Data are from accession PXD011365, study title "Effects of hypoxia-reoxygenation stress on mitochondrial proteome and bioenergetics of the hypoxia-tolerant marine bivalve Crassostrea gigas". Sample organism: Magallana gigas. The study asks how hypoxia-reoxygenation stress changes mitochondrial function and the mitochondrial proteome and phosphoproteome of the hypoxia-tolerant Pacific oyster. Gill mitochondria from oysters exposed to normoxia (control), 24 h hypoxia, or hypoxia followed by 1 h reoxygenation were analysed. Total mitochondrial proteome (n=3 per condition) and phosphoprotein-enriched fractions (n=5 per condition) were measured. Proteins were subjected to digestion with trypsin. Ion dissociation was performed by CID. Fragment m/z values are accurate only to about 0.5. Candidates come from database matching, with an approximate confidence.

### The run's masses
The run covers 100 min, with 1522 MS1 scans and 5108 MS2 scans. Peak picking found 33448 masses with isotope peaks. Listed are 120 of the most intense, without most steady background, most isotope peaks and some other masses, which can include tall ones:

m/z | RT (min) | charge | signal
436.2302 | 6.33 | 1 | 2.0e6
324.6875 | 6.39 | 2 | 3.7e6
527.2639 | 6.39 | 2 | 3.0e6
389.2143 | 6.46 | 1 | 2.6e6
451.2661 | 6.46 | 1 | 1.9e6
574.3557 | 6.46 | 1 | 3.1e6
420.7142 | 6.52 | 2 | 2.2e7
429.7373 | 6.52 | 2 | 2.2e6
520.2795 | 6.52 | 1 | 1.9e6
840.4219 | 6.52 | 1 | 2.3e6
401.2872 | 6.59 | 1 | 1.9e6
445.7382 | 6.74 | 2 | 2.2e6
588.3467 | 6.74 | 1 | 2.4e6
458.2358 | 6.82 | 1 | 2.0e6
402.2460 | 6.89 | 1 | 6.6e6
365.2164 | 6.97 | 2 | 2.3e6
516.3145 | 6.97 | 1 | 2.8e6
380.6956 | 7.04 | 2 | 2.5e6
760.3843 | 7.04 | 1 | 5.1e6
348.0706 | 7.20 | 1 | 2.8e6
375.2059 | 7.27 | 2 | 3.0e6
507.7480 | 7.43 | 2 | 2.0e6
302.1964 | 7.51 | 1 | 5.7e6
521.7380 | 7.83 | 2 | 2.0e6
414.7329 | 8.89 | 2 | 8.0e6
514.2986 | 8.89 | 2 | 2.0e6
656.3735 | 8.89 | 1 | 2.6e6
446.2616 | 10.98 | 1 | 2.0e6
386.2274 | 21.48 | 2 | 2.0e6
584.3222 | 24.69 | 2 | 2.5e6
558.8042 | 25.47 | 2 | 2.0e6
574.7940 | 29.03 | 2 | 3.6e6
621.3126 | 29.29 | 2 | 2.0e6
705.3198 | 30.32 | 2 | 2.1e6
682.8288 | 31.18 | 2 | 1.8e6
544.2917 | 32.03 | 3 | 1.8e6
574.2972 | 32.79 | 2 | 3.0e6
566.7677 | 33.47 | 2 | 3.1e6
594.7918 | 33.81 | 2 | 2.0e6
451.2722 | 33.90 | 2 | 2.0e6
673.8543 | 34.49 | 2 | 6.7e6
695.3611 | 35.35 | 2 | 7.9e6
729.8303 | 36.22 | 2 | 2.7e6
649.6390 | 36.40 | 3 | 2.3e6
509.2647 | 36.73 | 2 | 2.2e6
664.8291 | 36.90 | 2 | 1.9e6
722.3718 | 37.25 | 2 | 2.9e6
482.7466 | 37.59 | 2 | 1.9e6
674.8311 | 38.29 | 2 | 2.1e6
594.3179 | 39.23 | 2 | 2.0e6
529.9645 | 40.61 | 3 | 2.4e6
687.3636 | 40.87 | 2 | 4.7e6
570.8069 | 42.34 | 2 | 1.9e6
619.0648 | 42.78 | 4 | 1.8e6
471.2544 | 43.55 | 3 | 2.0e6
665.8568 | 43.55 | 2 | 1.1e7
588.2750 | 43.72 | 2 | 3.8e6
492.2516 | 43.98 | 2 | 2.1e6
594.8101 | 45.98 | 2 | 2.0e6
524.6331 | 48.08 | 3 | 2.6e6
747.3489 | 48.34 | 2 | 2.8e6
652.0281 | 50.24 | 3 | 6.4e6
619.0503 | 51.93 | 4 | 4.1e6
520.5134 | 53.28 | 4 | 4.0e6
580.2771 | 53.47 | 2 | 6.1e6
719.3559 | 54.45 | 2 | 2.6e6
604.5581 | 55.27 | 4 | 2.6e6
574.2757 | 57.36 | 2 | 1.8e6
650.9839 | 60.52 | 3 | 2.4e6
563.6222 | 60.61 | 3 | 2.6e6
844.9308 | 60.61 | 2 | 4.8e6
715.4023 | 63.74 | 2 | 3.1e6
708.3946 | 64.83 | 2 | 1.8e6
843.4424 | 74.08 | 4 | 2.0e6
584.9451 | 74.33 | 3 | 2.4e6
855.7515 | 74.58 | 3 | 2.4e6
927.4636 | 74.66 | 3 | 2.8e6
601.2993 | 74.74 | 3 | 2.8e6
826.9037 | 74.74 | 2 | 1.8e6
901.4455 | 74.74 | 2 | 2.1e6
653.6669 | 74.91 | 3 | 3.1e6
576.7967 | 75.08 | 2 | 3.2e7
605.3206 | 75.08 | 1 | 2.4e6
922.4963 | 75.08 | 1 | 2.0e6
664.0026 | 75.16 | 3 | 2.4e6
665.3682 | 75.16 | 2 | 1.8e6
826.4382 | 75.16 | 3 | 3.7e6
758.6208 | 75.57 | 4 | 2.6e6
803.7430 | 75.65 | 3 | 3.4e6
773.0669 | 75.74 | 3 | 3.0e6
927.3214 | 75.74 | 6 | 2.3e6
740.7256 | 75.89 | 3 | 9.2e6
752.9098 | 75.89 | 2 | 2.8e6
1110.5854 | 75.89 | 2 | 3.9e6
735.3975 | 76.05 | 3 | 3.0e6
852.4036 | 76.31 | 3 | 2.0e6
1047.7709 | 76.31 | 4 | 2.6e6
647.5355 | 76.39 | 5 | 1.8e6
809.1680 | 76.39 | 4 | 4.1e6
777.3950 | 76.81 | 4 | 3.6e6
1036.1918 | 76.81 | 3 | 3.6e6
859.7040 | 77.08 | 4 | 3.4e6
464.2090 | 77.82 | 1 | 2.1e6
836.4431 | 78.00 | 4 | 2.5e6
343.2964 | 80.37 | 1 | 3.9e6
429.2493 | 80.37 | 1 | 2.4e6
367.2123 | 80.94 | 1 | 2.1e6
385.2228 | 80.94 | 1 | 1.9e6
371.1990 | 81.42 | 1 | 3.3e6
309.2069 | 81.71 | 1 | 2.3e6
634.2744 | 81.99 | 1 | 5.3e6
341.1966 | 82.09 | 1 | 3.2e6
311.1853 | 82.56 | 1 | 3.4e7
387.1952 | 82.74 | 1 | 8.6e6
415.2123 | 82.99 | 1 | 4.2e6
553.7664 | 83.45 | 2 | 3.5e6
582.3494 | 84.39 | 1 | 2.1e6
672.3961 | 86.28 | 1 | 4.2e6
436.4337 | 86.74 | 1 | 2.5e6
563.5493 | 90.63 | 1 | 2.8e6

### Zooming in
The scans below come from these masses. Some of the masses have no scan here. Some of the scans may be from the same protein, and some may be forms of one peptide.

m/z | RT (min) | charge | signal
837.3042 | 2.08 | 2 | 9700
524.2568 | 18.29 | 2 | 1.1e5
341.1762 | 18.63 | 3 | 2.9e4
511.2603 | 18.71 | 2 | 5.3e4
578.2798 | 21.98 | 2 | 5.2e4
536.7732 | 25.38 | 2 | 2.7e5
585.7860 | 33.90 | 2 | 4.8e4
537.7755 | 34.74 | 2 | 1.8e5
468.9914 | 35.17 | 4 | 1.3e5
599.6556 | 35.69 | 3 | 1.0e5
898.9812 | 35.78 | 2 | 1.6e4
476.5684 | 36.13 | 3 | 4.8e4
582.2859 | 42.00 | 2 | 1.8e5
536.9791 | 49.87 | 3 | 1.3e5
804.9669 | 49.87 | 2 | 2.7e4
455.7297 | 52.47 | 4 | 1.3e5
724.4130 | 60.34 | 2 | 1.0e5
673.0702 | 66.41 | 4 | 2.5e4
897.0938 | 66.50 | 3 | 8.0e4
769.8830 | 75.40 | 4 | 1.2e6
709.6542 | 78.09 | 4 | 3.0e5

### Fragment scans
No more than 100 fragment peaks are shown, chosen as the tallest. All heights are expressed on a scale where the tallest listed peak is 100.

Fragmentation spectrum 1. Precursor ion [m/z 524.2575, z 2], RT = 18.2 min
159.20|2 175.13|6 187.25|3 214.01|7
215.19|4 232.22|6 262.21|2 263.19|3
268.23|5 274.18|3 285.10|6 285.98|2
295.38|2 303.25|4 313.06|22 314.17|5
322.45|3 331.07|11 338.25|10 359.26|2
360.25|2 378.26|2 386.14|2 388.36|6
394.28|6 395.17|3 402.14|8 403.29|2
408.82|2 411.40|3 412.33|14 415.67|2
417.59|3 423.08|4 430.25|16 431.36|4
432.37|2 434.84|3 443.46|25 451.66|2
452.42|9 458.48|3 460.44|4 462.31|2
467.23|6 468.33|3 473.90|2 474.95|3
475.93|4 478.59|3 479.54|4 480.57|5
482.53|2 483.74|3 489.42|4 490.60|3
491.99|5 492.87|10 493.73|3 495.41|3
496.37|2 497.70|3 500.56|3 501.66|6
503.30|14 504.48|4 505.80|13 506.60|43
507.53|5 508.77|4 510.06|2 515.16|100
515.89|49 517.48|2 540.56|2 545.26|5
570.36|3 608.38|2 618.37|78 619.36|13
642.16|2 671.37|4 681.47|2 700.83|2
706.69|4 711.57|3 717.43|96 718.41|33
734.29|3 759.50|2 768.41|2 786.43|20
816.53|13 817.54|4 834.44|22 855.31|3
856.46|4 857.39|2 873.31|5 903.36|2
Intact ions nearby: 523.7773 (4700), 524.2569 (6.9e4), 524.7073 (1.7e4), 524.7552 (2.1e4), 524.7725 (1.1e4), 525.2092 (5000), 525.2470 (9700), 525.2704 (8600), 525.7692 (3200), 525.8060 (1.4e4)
Sequences that fit:
  SGSVVDDNVR	0.99
Fragment annotation: y1 at 175.13, y2 at 274.18, y3 at 388.36, y4 at 503.30, y5 at 618.37, y6 at 717.43, y7 at 816.53, y8^2 at 452.42, b3 at 232.22, b4 at 331.07, b5 at 430.25, b6 at 545.26, y8-H2O^2 at 443.46, b4-H2O at 313.06, b5-H2O at 412.33, b9-NH3 at 856.46, a4 at 303.25, prec-H2O^2 at 515.16, b5 M+1 at 431.36, y4 M+1 at 504.48, y5 M+1 at 619.36, y6 M+1 at 718.41, y7 M+1 at 817.54, b9-NH3 M+1 at 857.39

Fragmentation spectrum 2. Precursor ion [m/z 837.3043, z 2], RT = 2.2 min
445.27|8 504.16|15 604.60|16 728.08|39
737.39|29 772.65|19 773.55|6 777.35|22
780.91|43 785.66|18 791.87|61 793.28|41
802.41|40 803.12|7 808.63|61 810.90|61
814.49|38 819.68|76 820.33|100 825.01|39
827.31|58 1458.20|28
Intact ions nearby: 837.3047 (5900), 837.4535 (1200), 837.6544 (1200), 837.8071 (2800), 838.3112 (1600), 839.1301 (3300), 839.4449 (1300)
Sequences that fit: no peptide assigned

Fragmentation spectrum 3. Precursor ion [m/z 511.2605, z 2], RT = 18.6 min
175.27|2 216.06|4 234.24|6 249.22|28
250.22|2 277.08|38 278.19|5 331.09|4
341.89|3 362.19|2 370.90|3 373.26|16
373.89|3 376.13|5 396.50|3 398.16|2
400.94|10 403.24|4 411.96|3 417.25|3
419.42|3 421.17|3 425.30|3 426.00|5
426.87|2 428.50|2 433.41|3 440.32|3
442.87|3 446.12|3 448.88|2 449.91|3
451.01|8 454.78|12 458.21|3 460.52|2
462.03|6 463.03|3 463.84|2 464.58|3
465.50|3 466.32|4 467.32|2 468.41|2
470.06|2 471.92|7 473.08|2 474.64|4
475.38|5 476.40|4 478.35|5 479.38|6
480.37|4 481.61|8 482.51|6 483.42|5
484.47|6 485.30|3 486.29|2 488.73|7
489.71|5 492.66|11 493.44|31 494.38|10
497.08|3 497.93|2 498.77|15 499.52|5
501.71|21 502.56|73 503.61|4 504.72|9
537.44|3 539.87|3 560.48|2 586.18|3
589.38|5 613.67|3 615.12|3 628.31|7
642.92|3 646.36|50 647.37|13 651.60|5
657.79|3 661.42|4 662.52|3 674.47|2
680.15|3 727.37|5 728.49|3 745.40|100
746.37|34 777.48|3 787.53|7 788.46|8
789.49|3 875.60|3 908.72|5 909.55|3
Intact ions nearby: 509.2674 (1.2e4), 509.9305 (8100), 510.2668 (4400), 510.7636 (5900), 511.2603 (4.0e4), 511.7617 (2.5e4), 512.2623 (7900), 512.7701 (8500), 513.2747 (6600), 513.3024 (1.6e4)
Sequences that fit:
  LYVGSMHSK	0.99
Fragment annotation: y2 at 234.24, y5 at 589.38, y6 at 646.36, y7 at 745.40, y7^2 at 373.26, y8^2 at 454.78, b2 at 277.08, b7 at 788.46, y6-H2O at 628.31, y7-H2O at 727.37, a2 at 249.22, prec-H2O^2 at 502.56, y6 M+1 at 647.37, y7-H2O M+1 at 728.49, y7 M+1 at 746.37, b7 M+1 at 789.49

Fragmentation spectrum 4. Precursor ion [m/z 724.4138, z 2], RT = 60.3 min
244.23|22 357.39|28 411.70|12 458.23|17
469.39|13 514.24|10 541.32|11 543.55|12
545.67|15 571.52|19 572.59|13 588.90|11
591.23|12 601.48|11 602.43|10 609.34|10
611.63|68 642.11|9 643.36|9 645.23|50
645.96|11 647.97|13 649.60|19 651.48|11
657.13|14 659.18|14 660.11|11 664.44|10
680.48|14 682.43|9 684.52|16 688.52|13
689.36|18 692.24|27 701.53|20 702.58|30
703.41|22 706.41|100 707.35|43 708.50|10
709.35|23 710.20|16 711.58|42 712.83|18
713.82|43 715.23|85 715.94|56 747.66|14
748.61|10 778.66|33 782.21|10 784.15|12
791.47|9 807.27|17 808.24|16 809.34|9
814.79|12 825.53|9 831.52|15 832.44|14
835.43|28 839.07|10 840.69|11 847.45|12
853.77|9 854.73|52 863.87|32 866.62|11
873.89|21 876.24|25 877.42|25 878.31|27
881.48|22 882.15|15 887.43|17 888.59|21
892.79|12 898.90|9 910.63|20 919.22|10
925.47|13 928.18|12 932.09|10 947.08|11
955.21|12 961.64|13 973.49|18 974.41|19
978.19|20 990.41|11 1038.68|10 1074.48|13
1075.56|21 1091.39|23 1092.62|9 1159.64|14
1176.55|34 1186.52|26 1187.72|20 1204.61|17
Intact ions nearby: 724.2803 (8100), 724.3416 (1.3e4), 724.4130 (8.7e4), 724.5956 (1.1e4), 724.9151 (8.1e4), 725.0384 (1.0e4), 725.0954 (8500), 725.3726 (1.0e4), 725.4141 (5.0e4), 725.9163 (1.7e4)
Sequences that fit:
  SAITNNYLLTLPK	0.99
Fragment annotation: y3 at 357.39, y4 at 458.23, y5 at 571.52, y6 at 684.52, y7 at 847.45, y8 at 961.64, y9 at 1075.56, y10 at 1176.55, y11^2 at 645.23, b9 at 990.41, b11 at 1204.61, b9-NH3 at 973.49, y2 or a3 at 244.23, prec-H2O^2 at 715.23

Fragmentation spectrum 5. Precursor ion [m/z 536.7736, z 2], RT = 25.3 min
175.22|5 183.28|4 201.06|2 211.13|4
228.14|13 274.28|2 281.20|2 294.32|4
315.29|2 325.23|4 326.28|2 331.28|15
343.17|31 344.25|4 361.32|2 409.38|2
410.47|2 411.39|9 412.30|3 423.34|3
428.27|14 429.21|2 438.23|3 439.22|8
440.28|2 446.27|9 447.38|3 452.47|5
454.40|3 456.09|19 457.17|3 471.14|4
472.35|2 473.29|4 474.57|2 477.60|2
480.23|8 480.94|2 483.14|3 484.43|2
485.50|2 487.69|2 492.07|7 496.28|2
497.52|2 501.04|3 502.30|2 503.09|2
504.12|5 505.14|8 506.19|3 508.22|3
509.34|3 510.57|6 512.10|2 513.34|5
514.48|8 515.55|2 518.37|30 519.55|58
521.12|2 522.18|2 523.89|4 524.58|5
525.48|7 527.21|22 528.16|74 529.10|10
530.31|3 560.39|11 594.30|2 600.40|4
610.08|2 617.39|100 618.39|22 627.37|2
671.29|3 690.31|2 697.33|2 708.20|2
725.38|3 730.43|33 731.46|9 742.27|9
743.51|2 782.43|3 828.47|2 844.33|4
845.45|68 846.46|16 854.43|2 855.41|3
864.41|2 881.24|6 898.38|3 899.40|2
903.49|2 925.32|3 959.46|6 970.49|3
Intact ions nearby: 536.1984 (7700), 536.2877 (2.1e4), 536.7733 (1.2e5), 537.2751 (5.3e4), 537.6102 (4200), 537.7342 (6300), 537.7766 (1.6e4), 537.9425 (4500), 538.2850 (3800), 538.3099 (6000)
Sequences that fit:
  LNDLGNDGVR	0.99
Fragment annotation: y1 at 175.22, y2 at 274.28, y3 at 331.28, y4 at 446.27, y5 at 560.39, y6 at 617.39, y7 at 730.43, y8 at 845.45, y9 at 959.46, y9^2 at 480.23, b2 at 228.14, b3 at 343.17, b4 at 456.09, b5 at 513.34, b6 at 627.37, b7 at 742.27, b9 at 898.38, b2-NH3 at 211.13, b3-H2O at 325.23, b4-H2O at 438.23, b4-NH3 at 439.22, b5-NH3 at 496.28, b7-NH3 at 725.38, b8-NH3 at 782.43, a3 at 315.29, a4 or y4-H2O at 428.27, prec-H2O^2 at 528.16, b4-NH3 M+1 at 440.28, y4 M+1 at 447.38, b4 M+1 at 457.17, y6 M+1 at 618.39, y7 M+1 at 731.46, y8 M+1 at 846.46

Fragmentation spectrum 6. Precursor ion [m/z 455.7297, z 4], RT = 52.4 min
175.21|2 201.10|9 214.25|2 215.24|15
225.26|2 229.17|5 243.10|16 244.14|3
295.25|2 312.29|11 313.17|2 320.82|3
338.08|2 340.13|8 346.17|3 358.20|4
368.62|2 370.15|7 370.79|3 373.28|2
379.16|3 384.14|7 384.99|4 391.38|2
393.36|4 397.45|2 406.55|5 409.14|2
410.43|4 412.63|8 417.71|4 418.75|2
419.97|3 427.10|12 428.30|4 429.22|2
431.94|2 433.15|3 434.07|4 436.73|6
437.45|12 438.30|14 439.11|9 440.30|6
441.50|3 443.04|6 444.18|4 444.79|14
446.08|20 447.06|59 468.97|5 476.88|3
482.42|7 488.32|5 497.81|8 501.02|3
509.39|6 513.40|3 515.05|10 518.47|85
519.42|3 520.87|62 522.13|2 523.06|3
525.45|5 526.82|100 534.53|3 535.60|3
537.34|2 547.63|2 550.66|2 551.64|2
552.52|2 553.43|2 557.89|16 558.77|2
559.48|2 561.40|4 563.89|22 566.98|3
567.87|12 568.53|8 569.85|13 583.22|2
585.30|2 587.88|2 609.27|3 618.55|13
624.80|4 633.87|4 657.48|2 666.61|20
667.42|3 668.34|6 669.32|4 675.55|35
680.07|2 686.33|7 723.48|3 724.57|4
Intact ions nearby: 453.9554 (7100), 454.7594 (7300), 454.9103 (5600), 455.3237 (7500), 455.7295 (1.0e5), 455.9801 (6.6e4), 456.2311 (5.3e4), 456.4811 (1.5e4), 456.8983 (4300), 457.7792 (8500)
Sequences that fit:
  LEDLNTVLHQTEDHR	0.99
Fragment annotation: y2 at 312.29, y3 at 427.10, y9^2 at 567.87, y10^2 at 618.55, y10^3 at 412.63, y11^2 at 675.55, y13^3 at 526.82, y14^3 at 569.85, b2 at 243.10, b3 at 358.20, b5 at 585.30, b6 at 686.33, a2 at 215.24, b3-H2O or y8-H2O^3 at 340.13, y8^2 or b9^2 at 518.47

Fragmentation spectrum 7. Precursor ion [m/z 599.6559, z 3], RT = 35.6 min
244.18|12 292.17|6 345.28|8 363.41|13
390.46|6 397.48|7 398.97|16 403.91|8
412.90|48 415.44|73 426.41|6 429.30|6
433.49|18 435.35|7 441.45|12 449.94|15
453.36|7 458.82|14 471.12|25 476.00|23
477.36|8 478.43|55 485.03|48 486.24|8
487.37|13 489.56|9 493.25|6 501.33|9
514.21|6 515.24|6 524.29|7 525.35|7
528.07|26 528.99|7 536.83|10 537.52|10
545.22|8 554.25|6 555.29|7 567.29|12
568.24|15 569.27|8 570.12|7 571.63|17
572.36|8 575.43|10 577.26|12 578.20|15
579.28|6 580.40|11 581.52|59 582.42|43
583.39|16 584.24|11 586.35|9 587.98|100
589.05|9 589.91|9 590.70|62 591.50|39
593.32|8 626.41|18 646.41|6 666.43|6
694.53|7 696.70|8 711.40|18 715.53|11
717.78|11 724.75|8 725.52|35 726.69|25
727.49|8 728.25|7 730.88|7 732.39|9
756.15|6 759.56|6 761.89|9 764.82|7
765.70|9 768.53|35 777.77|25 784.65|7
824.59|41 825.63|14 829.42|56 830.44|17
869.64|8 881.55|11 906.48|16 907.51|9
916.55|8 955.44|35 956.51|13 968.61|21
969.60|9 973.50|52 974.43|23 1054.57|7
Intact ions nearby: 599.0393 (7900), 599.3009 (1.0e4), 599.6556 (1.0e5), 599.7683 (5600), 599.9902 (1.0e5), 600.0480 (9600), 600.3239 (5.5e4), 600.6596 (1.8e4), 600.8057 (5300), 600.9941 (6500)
Sequences that fit:
  IDRLQVVGSPQDGSTPK	0.99
Fragment annotation: y2 at 244.18, y3 at 345.28, y7 at 732.39, y8 at 829.42, y8^2 at 415.44, y9 at 916.55, y9^2 at 458.82, y10 at 973.50, y10^2 at 487.37, y11^2 at 536.83, b5 at 626.41, b6 at 725.52, b6^2 at 363.41, b7 at 824.59, b7^2 at 412.90, b8 at 881.55, b8^2 at 441.45, b9 at 968.61, b9^2 at 485.03, y11-H2O at 1054.57, b9-H2O^2 at 476.00, b15-H2O^2 at 768.53, y12^2 or y6-H2O at 586.35, b7 M+1 at 825.63, y8 M+1 at 830.44, b9 M+1 at 969.60, y10 M+1 at 974.43

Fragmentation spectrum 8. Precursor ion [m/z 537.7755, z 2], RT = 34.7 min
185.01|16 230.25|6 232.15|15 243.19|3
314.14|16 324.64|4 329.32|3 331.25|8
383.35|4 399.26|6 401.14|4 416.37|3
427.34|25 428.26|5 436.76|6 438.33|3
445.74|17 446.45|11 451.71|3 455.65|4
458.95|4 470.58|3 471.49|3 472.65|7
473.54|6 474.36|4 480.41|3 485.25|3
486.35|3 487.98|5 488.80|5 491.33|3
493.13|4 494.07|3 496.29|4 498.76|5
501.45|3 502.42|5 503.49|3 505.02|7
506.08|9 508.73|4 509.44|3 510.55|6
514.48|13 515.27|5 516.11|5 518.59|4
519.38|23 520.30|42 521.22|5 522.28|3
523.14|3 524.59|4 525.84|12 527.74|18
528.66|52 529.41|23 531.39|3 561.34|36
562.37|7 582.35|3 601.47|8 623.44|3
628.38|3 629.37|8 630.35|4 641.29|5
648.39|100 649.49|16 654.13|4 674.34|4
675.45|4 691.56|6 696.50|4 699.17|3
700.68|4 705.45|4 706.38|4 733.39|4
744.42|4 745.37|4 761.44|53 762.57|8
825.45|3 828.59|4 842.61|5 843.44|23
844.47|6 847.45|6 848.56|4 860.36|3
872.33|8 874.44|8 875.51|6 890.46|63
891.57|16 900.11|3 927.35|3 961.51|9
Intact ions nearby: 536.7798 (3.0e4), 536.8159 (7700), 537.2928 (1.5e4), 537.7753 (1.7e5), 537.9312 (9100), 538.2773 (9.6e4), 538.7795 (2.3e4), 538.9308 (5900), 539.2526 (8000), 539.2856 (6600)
Sequences that fit:
  IAELSDDVGR	0.99
Fragment annotation: y2 at 232.15, y3 at 331.25, y5 at 561.34, y6 at 648.39, y7 at 761.44, y8 at 890.46, y8^2 at 445.74, y9 at 961.51, b3 at 314.14, b4 at 427.34, b5 at 514.48, b6 at 629.37, b8 at 843.44, b5-H2O at 496.29, b8-H2O at 825.45, a4 at 399.26, prec-H2O^2 at 528.66, y5 M+1 at 562.37, y6 M+1 at 649.49, y7 M+1 at 762.57, b8 M+1 at 844.47, y8 M+1 at 891.57

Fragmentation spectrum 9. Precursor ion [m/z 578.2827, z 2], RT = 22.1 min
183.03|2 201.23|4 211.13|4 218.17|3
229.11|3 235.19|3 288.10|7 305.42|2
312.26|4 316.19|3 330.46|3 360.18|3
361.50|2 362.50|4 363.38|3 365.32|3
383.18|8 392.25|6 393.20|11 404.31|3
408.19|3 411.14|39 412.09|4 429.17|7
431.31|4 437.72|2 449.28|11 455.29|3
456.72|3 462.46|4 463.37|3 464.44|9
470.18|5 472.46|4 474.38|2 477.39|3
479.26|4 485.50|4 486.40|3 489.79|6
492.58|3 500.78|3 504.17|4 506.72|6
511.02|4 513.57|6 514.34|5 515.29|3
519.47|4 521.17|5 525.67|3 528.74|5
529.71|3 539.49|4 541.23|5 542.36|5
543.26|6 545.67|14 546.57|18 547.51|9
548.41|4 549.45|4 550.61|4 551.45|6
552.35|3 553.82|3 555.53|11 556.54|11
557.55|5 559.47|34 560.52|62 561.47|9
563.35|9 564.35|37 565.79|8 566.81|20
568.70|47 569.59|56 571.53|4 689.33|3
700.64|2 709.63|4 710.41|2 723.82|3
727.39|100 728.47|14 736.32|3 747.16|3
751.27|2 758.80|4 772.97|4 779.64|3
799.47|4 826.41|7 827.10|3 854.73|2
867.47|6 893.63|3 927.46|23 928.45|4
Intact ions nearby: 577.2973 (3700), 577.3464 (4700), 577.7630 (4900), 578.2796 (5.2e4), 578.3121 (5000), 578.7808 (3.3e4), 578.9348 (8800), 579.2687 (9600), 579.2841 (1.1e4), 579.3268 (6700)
Sequences that fit:
  EVTVYDSNTK	0.99
Fragment annotation: y4 at 449.28, y5 at 564.35, y6 at 727.39, y7 at 826.41, y8 at 927.46, y8^2 at 464.44, b2 at 229.11, b4 at 429.17, b2-H2O at 211.13, b3-H2O at 312.26, b6-H2O at 689.33, a2 at 201.23, prec-H2O^2 at 569.59, y6 M+1 at 728.47, y8 M+1 at 928.45

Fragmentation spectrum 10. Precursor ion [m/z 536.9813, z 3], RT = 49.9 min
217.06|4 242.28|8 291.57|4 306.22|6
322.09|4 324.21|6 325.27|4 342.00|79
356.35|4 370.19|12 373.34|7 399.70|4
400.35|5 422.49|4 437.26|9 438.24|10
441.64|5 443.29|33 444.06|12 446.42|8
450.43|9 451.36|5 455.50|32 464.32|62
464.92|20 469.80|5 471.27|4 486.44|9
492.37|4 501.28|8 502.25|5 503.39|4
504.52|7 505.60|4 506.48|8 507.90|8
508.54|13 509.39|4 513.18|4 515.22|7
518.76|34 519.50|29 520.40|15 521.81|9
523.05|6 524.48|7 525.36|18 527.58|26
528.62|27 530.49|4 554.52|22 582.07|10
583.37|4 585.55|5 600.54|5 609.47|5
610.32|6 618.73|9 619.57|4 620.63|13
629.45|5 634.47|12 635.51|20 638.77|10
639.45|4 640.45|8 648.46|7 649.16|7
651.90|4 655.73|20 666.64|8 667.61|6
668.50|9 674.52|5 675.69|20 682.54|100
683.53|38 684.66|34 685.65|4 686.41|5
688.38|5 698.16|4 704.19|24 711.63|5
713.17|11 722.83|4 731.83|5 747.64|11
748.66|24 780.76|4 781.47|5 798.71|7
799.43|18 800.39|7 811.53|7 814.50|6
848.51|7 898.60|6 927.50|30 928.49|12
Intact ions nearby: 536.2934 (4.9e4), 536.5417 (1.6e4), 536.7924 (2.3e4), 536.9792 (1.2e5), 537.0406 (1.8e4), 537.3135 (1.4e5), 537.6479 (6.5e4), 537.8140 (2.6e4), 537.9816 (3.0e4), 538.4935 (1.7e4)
Sequences that fit:
  LKQPDESEPVLLLK	0.99
Fragment annotation: y3 at 373.34, y4 at 486.44, y5 at 585.55, y6 at 682.54, y7 at 811.53, y8 at 898.60, y11^2 at 620.63, y13^2 at 748.66, b3 at 370.19, b8 at 927.50, b8^2 at 464.32, b11^2 at 618.73, b8-H2O^2 at 455.50, y6^2 or a3 at 342.00, b12^2 or y12-H2O^2 at 675.69, y6 M+1 at 683.53, b8 M+1 at 928.49

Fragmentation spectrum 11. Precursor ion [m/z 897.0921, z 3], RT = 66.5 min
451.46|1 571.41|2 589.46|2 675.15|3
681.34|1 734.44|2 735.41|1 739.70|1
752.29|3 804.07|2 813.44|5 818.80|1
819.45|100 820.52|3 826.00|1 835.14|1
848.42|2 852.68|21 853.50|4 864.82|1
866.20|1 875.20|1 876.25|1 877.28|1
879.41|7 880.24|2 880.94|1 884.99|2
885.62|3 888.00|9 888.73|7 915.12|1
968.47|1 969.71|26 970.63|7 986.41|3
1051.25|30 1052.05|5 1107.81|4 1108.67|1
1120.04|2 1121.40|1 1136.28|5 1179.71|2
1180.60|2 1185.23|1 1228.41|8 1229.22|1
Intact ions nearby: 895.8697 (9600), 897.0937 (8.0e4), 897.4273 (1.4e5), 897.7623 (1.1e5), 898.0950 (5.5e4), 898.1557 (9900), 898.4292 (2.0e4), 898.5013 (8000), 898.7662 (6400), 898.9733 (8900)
Sequences that fit:
  FSPSGLYYAPEEGPHQSYIDYIR	0.99
Fragment annotation: y11^2 at 675.15, y14^2 at 852.68, y15^2 at 888.00, y16^2 at 969.71, y17^2 at 1051.25, y18^2 at 1107.81, y19^2 at 1136.28, y20^2 at 1179.71, y21^2 at 1228.41, y21^3 at 819.45, y22^3 at 848.42, b7 at 752.29, b9 at 986.41, b6-H2O at 571.41

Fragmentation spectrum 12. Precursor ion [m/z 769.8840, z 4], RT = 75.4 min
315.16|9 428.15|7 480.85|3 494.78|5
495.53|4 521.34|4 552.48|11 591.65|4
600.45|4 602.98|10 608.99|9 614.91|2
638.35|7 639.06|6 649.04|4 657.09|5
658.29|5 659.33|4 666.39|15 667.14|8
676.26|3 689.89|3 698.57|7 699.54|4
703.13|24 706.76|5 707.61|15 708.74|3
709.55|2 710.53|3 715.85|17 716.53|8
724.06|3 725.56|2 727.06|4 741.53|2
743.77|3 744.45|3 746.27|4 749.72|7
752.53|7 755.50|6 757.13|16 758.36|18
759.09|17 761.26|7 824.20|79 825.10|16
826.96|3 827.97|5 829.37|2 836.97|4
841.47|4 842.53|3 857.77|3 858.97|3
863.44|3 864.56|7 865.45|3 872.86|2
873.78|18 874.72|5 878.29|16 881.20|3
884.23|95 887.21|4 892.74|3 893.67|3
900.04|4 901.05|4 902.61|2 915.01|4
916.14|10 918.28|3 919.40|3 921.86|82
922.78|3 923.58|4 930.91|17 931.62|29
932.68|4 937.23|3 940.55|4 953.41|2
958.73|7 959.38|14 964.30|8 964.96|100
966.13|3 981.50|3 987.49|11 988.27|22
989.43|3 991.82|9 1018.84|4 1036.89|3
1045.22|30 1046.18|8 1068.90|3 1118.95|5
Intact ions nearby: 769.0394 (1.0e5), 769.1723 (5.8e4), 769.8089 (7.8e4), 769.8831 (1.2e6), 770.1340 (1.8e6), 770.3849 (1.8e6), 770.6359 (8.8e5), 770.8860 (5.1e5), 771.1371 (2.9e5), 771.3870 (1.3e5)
Sequences that fit:
  NAEIGNKNFDLDVLEEAYTTEHWLVR	0.99
Fragment annotation: y7 at 940.55, y9^2 at 602.98, y11^2 at 703.13, y13^2 at 824.20, y14^2 at 873.78, y15^2 at 930.91, y16^2 at 987.49, y17^2 at 1045.22, y22^3 at 884.23, y23^3 at 921.86, y24^3 at 964.96, b3 at 315.16, b4 at 428.15, b8 at 841.47, b10^2 at 552.48, b11^2 at 608.99, b12^2 at 666.39, b13^2 at 715.85

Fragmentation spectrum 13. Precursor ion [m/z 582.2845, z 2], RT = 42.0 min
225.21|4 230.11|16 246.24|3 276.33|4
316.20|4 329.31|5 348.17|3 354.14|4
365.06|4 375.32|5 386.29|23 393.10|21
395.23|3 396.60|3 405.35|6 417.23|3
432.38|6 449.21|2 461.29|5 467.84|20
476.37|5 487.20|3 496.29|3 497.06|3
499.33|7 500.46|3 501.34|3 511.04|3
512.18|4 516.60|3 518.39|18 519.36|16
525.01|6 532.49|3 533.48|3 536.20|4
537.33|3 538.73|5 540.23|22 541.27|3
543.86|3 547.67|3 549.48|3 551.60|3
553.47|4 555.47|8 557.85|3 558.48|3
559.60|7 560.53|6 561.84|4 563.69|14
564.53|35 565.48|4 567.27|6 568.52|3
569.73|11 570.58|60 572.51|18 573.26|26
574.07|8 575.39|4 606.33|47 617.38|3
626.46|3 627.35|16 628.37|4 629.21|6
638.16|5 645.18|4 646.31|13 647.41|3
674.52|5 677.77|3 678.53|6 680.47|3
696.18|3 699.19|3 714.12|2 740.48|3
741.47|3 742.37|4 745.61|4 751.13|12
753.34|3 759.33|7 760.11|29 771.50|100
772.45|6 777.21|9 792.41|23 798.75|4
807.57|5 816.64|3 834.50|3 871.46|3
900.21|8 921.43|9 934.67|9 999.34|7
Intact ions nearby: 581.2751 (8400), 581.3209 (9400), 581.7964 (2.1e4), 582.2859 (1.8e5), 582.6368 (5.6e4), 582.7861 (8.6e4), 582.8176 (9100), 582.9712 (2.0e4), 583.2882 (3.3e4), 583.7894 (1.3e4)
Sequences that fit:
  ELEWSSGEVK	0.99
Fragment annotation: y2 at 246.24, y3 at 375.32, y4 at 432.38, y6 at 606.33, y7 at 792.41, y8 at 921.43, b2-H2O at 225.21, b3-H2O at 354.14, b4-H2O at 540.23, b5-H2O at 627.35, b7-H2O at 771.50, prec-H2O^2 at 573.26, b4-H2O M+1 at 541.27, b5-H2O M+1 at 628.37, b7-H2O M+1 at 772.45

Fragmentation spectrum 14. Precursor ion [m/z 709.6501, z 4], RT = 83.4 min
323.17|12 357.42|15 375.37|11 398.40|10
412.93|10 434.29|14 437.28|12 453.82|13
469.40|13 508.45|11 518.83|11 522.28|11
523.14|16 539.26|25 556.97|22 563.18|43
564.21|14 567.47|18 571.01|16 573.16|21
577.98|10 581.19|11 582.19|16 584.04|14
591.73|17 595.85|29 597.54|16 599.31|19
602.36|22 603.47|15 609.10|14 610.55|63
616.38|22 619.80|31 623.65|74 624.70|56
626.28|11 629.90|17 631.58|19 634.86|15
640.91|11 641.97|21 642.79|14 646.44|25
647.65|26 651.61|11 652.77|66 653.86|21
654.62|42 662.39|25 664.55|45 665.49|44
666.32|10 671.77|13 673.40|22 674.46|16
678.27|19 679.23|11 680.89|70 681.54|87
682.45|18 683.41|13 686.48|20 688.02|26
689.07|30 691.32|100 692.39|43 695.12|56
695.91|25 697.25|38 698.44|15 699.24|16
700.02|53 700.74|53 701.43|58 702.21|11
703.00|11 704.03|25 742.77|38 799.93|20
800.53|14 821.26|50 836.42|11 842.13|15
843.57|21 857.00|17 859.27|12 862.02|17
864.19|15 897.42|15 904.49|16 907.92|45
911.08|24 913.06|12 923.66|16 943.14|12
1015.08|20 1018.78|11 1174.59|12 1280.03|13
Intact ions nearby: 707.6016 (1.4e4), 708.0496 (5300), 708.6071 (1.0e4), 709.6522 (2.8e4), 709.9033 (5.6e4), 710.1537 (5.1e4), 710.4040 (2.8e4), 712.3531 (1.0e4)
Sequences that fit: unassigned

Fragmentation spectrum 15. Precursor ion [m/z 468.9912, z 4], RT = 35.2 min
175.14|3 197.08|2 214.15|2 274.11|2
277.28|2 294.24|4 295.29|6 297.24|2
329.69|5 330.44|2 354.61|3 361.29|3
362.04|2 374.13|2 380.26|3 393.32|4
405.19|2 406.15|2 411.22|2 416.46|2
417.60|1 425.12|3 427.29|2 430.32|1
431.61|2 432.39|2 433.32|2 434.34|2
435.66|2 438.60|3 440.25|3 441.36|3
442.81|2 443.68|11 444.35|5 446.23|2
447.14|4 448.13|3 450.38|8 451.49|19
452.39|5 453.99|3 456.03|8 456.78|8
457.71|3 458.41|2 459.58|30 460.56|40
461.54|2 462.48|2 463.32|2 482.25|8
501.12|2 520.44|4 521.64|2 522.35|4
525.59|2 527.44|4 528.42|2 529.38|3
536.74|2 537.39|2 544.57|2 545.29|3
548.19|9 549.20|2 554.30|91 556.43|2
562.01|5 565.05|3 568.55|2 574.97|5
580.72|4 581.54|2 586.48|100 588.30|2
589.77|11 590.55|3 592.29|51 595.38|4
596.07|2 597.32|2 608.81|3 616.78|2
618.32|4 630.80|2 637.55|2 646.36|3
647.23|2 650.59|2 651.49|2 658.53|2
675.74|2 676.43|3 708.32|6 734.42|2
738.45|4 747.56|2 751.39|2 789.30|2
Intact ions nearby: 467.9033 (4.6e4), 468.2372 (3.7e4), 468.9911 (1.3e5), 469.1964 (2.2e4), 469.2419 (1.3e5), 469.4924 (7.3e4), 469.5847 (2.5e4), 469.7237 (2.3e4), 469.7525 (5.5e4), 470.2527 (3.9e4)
Sequences that fit: unidentified

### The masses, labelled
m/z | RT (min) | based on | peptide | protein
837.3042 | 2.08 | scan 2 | unknown | -
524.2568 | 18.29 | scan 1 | SGSVVDDNVR | Dynein axonemal heavy chain 7 (K1PBH3)
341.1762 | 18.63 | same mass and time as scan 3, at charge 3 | LYVGSMHSK | ATPase subunit 6 (Q9T7K7)
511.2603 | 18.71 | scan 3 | LYVGSMHSK | ATPase subunit 6 (Q9T7K7)
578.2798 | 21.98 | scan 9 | EVTVYDSNTK | a variant or close relative of Vacuolar protein sorting-associated protein 13A (A0A8W8NVU0)
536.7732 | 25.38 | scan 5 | LNDLGNDGVR | Receptor ligand binding region domain-containing protein (A0A8W8KBL8)
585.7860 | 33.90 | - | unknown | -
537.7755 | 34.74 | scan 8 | IAELSDDVGR | Vacuolar protein sorting-associated protein 13A (A0A8W8NVU0)
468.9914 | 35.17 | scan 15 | unknown | -
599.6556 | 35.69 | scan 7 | IDRLQVVGSPQDGSTPK | Vacuolar protein sorting-associated protein 13A (A0A8W8NVU0)
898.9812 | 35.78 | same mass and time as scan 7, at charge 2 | IDRLQVVGSPQDGSTPK | Vacuolar protein sorting-associated protein 13A (A0A8W8NVU0)
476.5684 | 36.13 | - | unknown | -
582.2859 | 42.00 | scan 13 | ELEWSSGEVK | Vacuolar protein sorting-associated protein 13A (A0A8W8NVU0)
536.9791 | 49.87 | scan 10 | LKQPDESEPVLLLK | Dynein axonemal heavy chain 7 (K1PBH3)
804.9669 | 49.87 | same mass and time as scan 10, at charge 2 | LKQPDESEPVLLLK | Dynein axonemal heavy chain 7 (K1PBH3)
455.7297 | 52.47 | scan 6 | LEDLNTVLHQTEDHR | V-type proton ATPase subunit a (A0A8W8MP18)
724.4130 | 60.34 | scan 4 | SAITNNYLLTLPK | Dynein axonemal heavy chain 7 (K1PBH3)
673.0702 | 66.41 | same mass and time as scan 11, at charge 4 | FSPSGLYYAPEEGPHQSYIDYIR | Dynein axonemal heavy chain 7 (K1PBH3)
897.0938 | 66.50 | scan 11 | FSPSGLYYAPEEGPHQSYIDYIR | Dynein axonemal heavy chain 7 (K1PBH3)
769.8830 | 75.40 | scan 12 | NAEIGNKNFDLDVLEEAYTTEHWLVR | Dolichyl-diphosphooligosaccharide--protein glycosyltransferase subunit STT3A (A0A8W8NHW1)
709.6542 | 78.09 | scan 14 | unknown | -

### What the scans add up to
- Scans 1, 4, 10 and 11: 4 peptides of Dynein axonemal heavy chain 7 (CGI_10010858, K1PBH3, Magallana gigas). These scans cover residues 1559-1572, 2028-2040, 2297-2306 and 3713-3735 of its 4195 residues.
- Scans 7, 8, 9 and 13: 4 peptides of Vacuolar protein sorting-associated protein 13A (A0A8W8NVU0, Magallana gigas) or of its close relatives.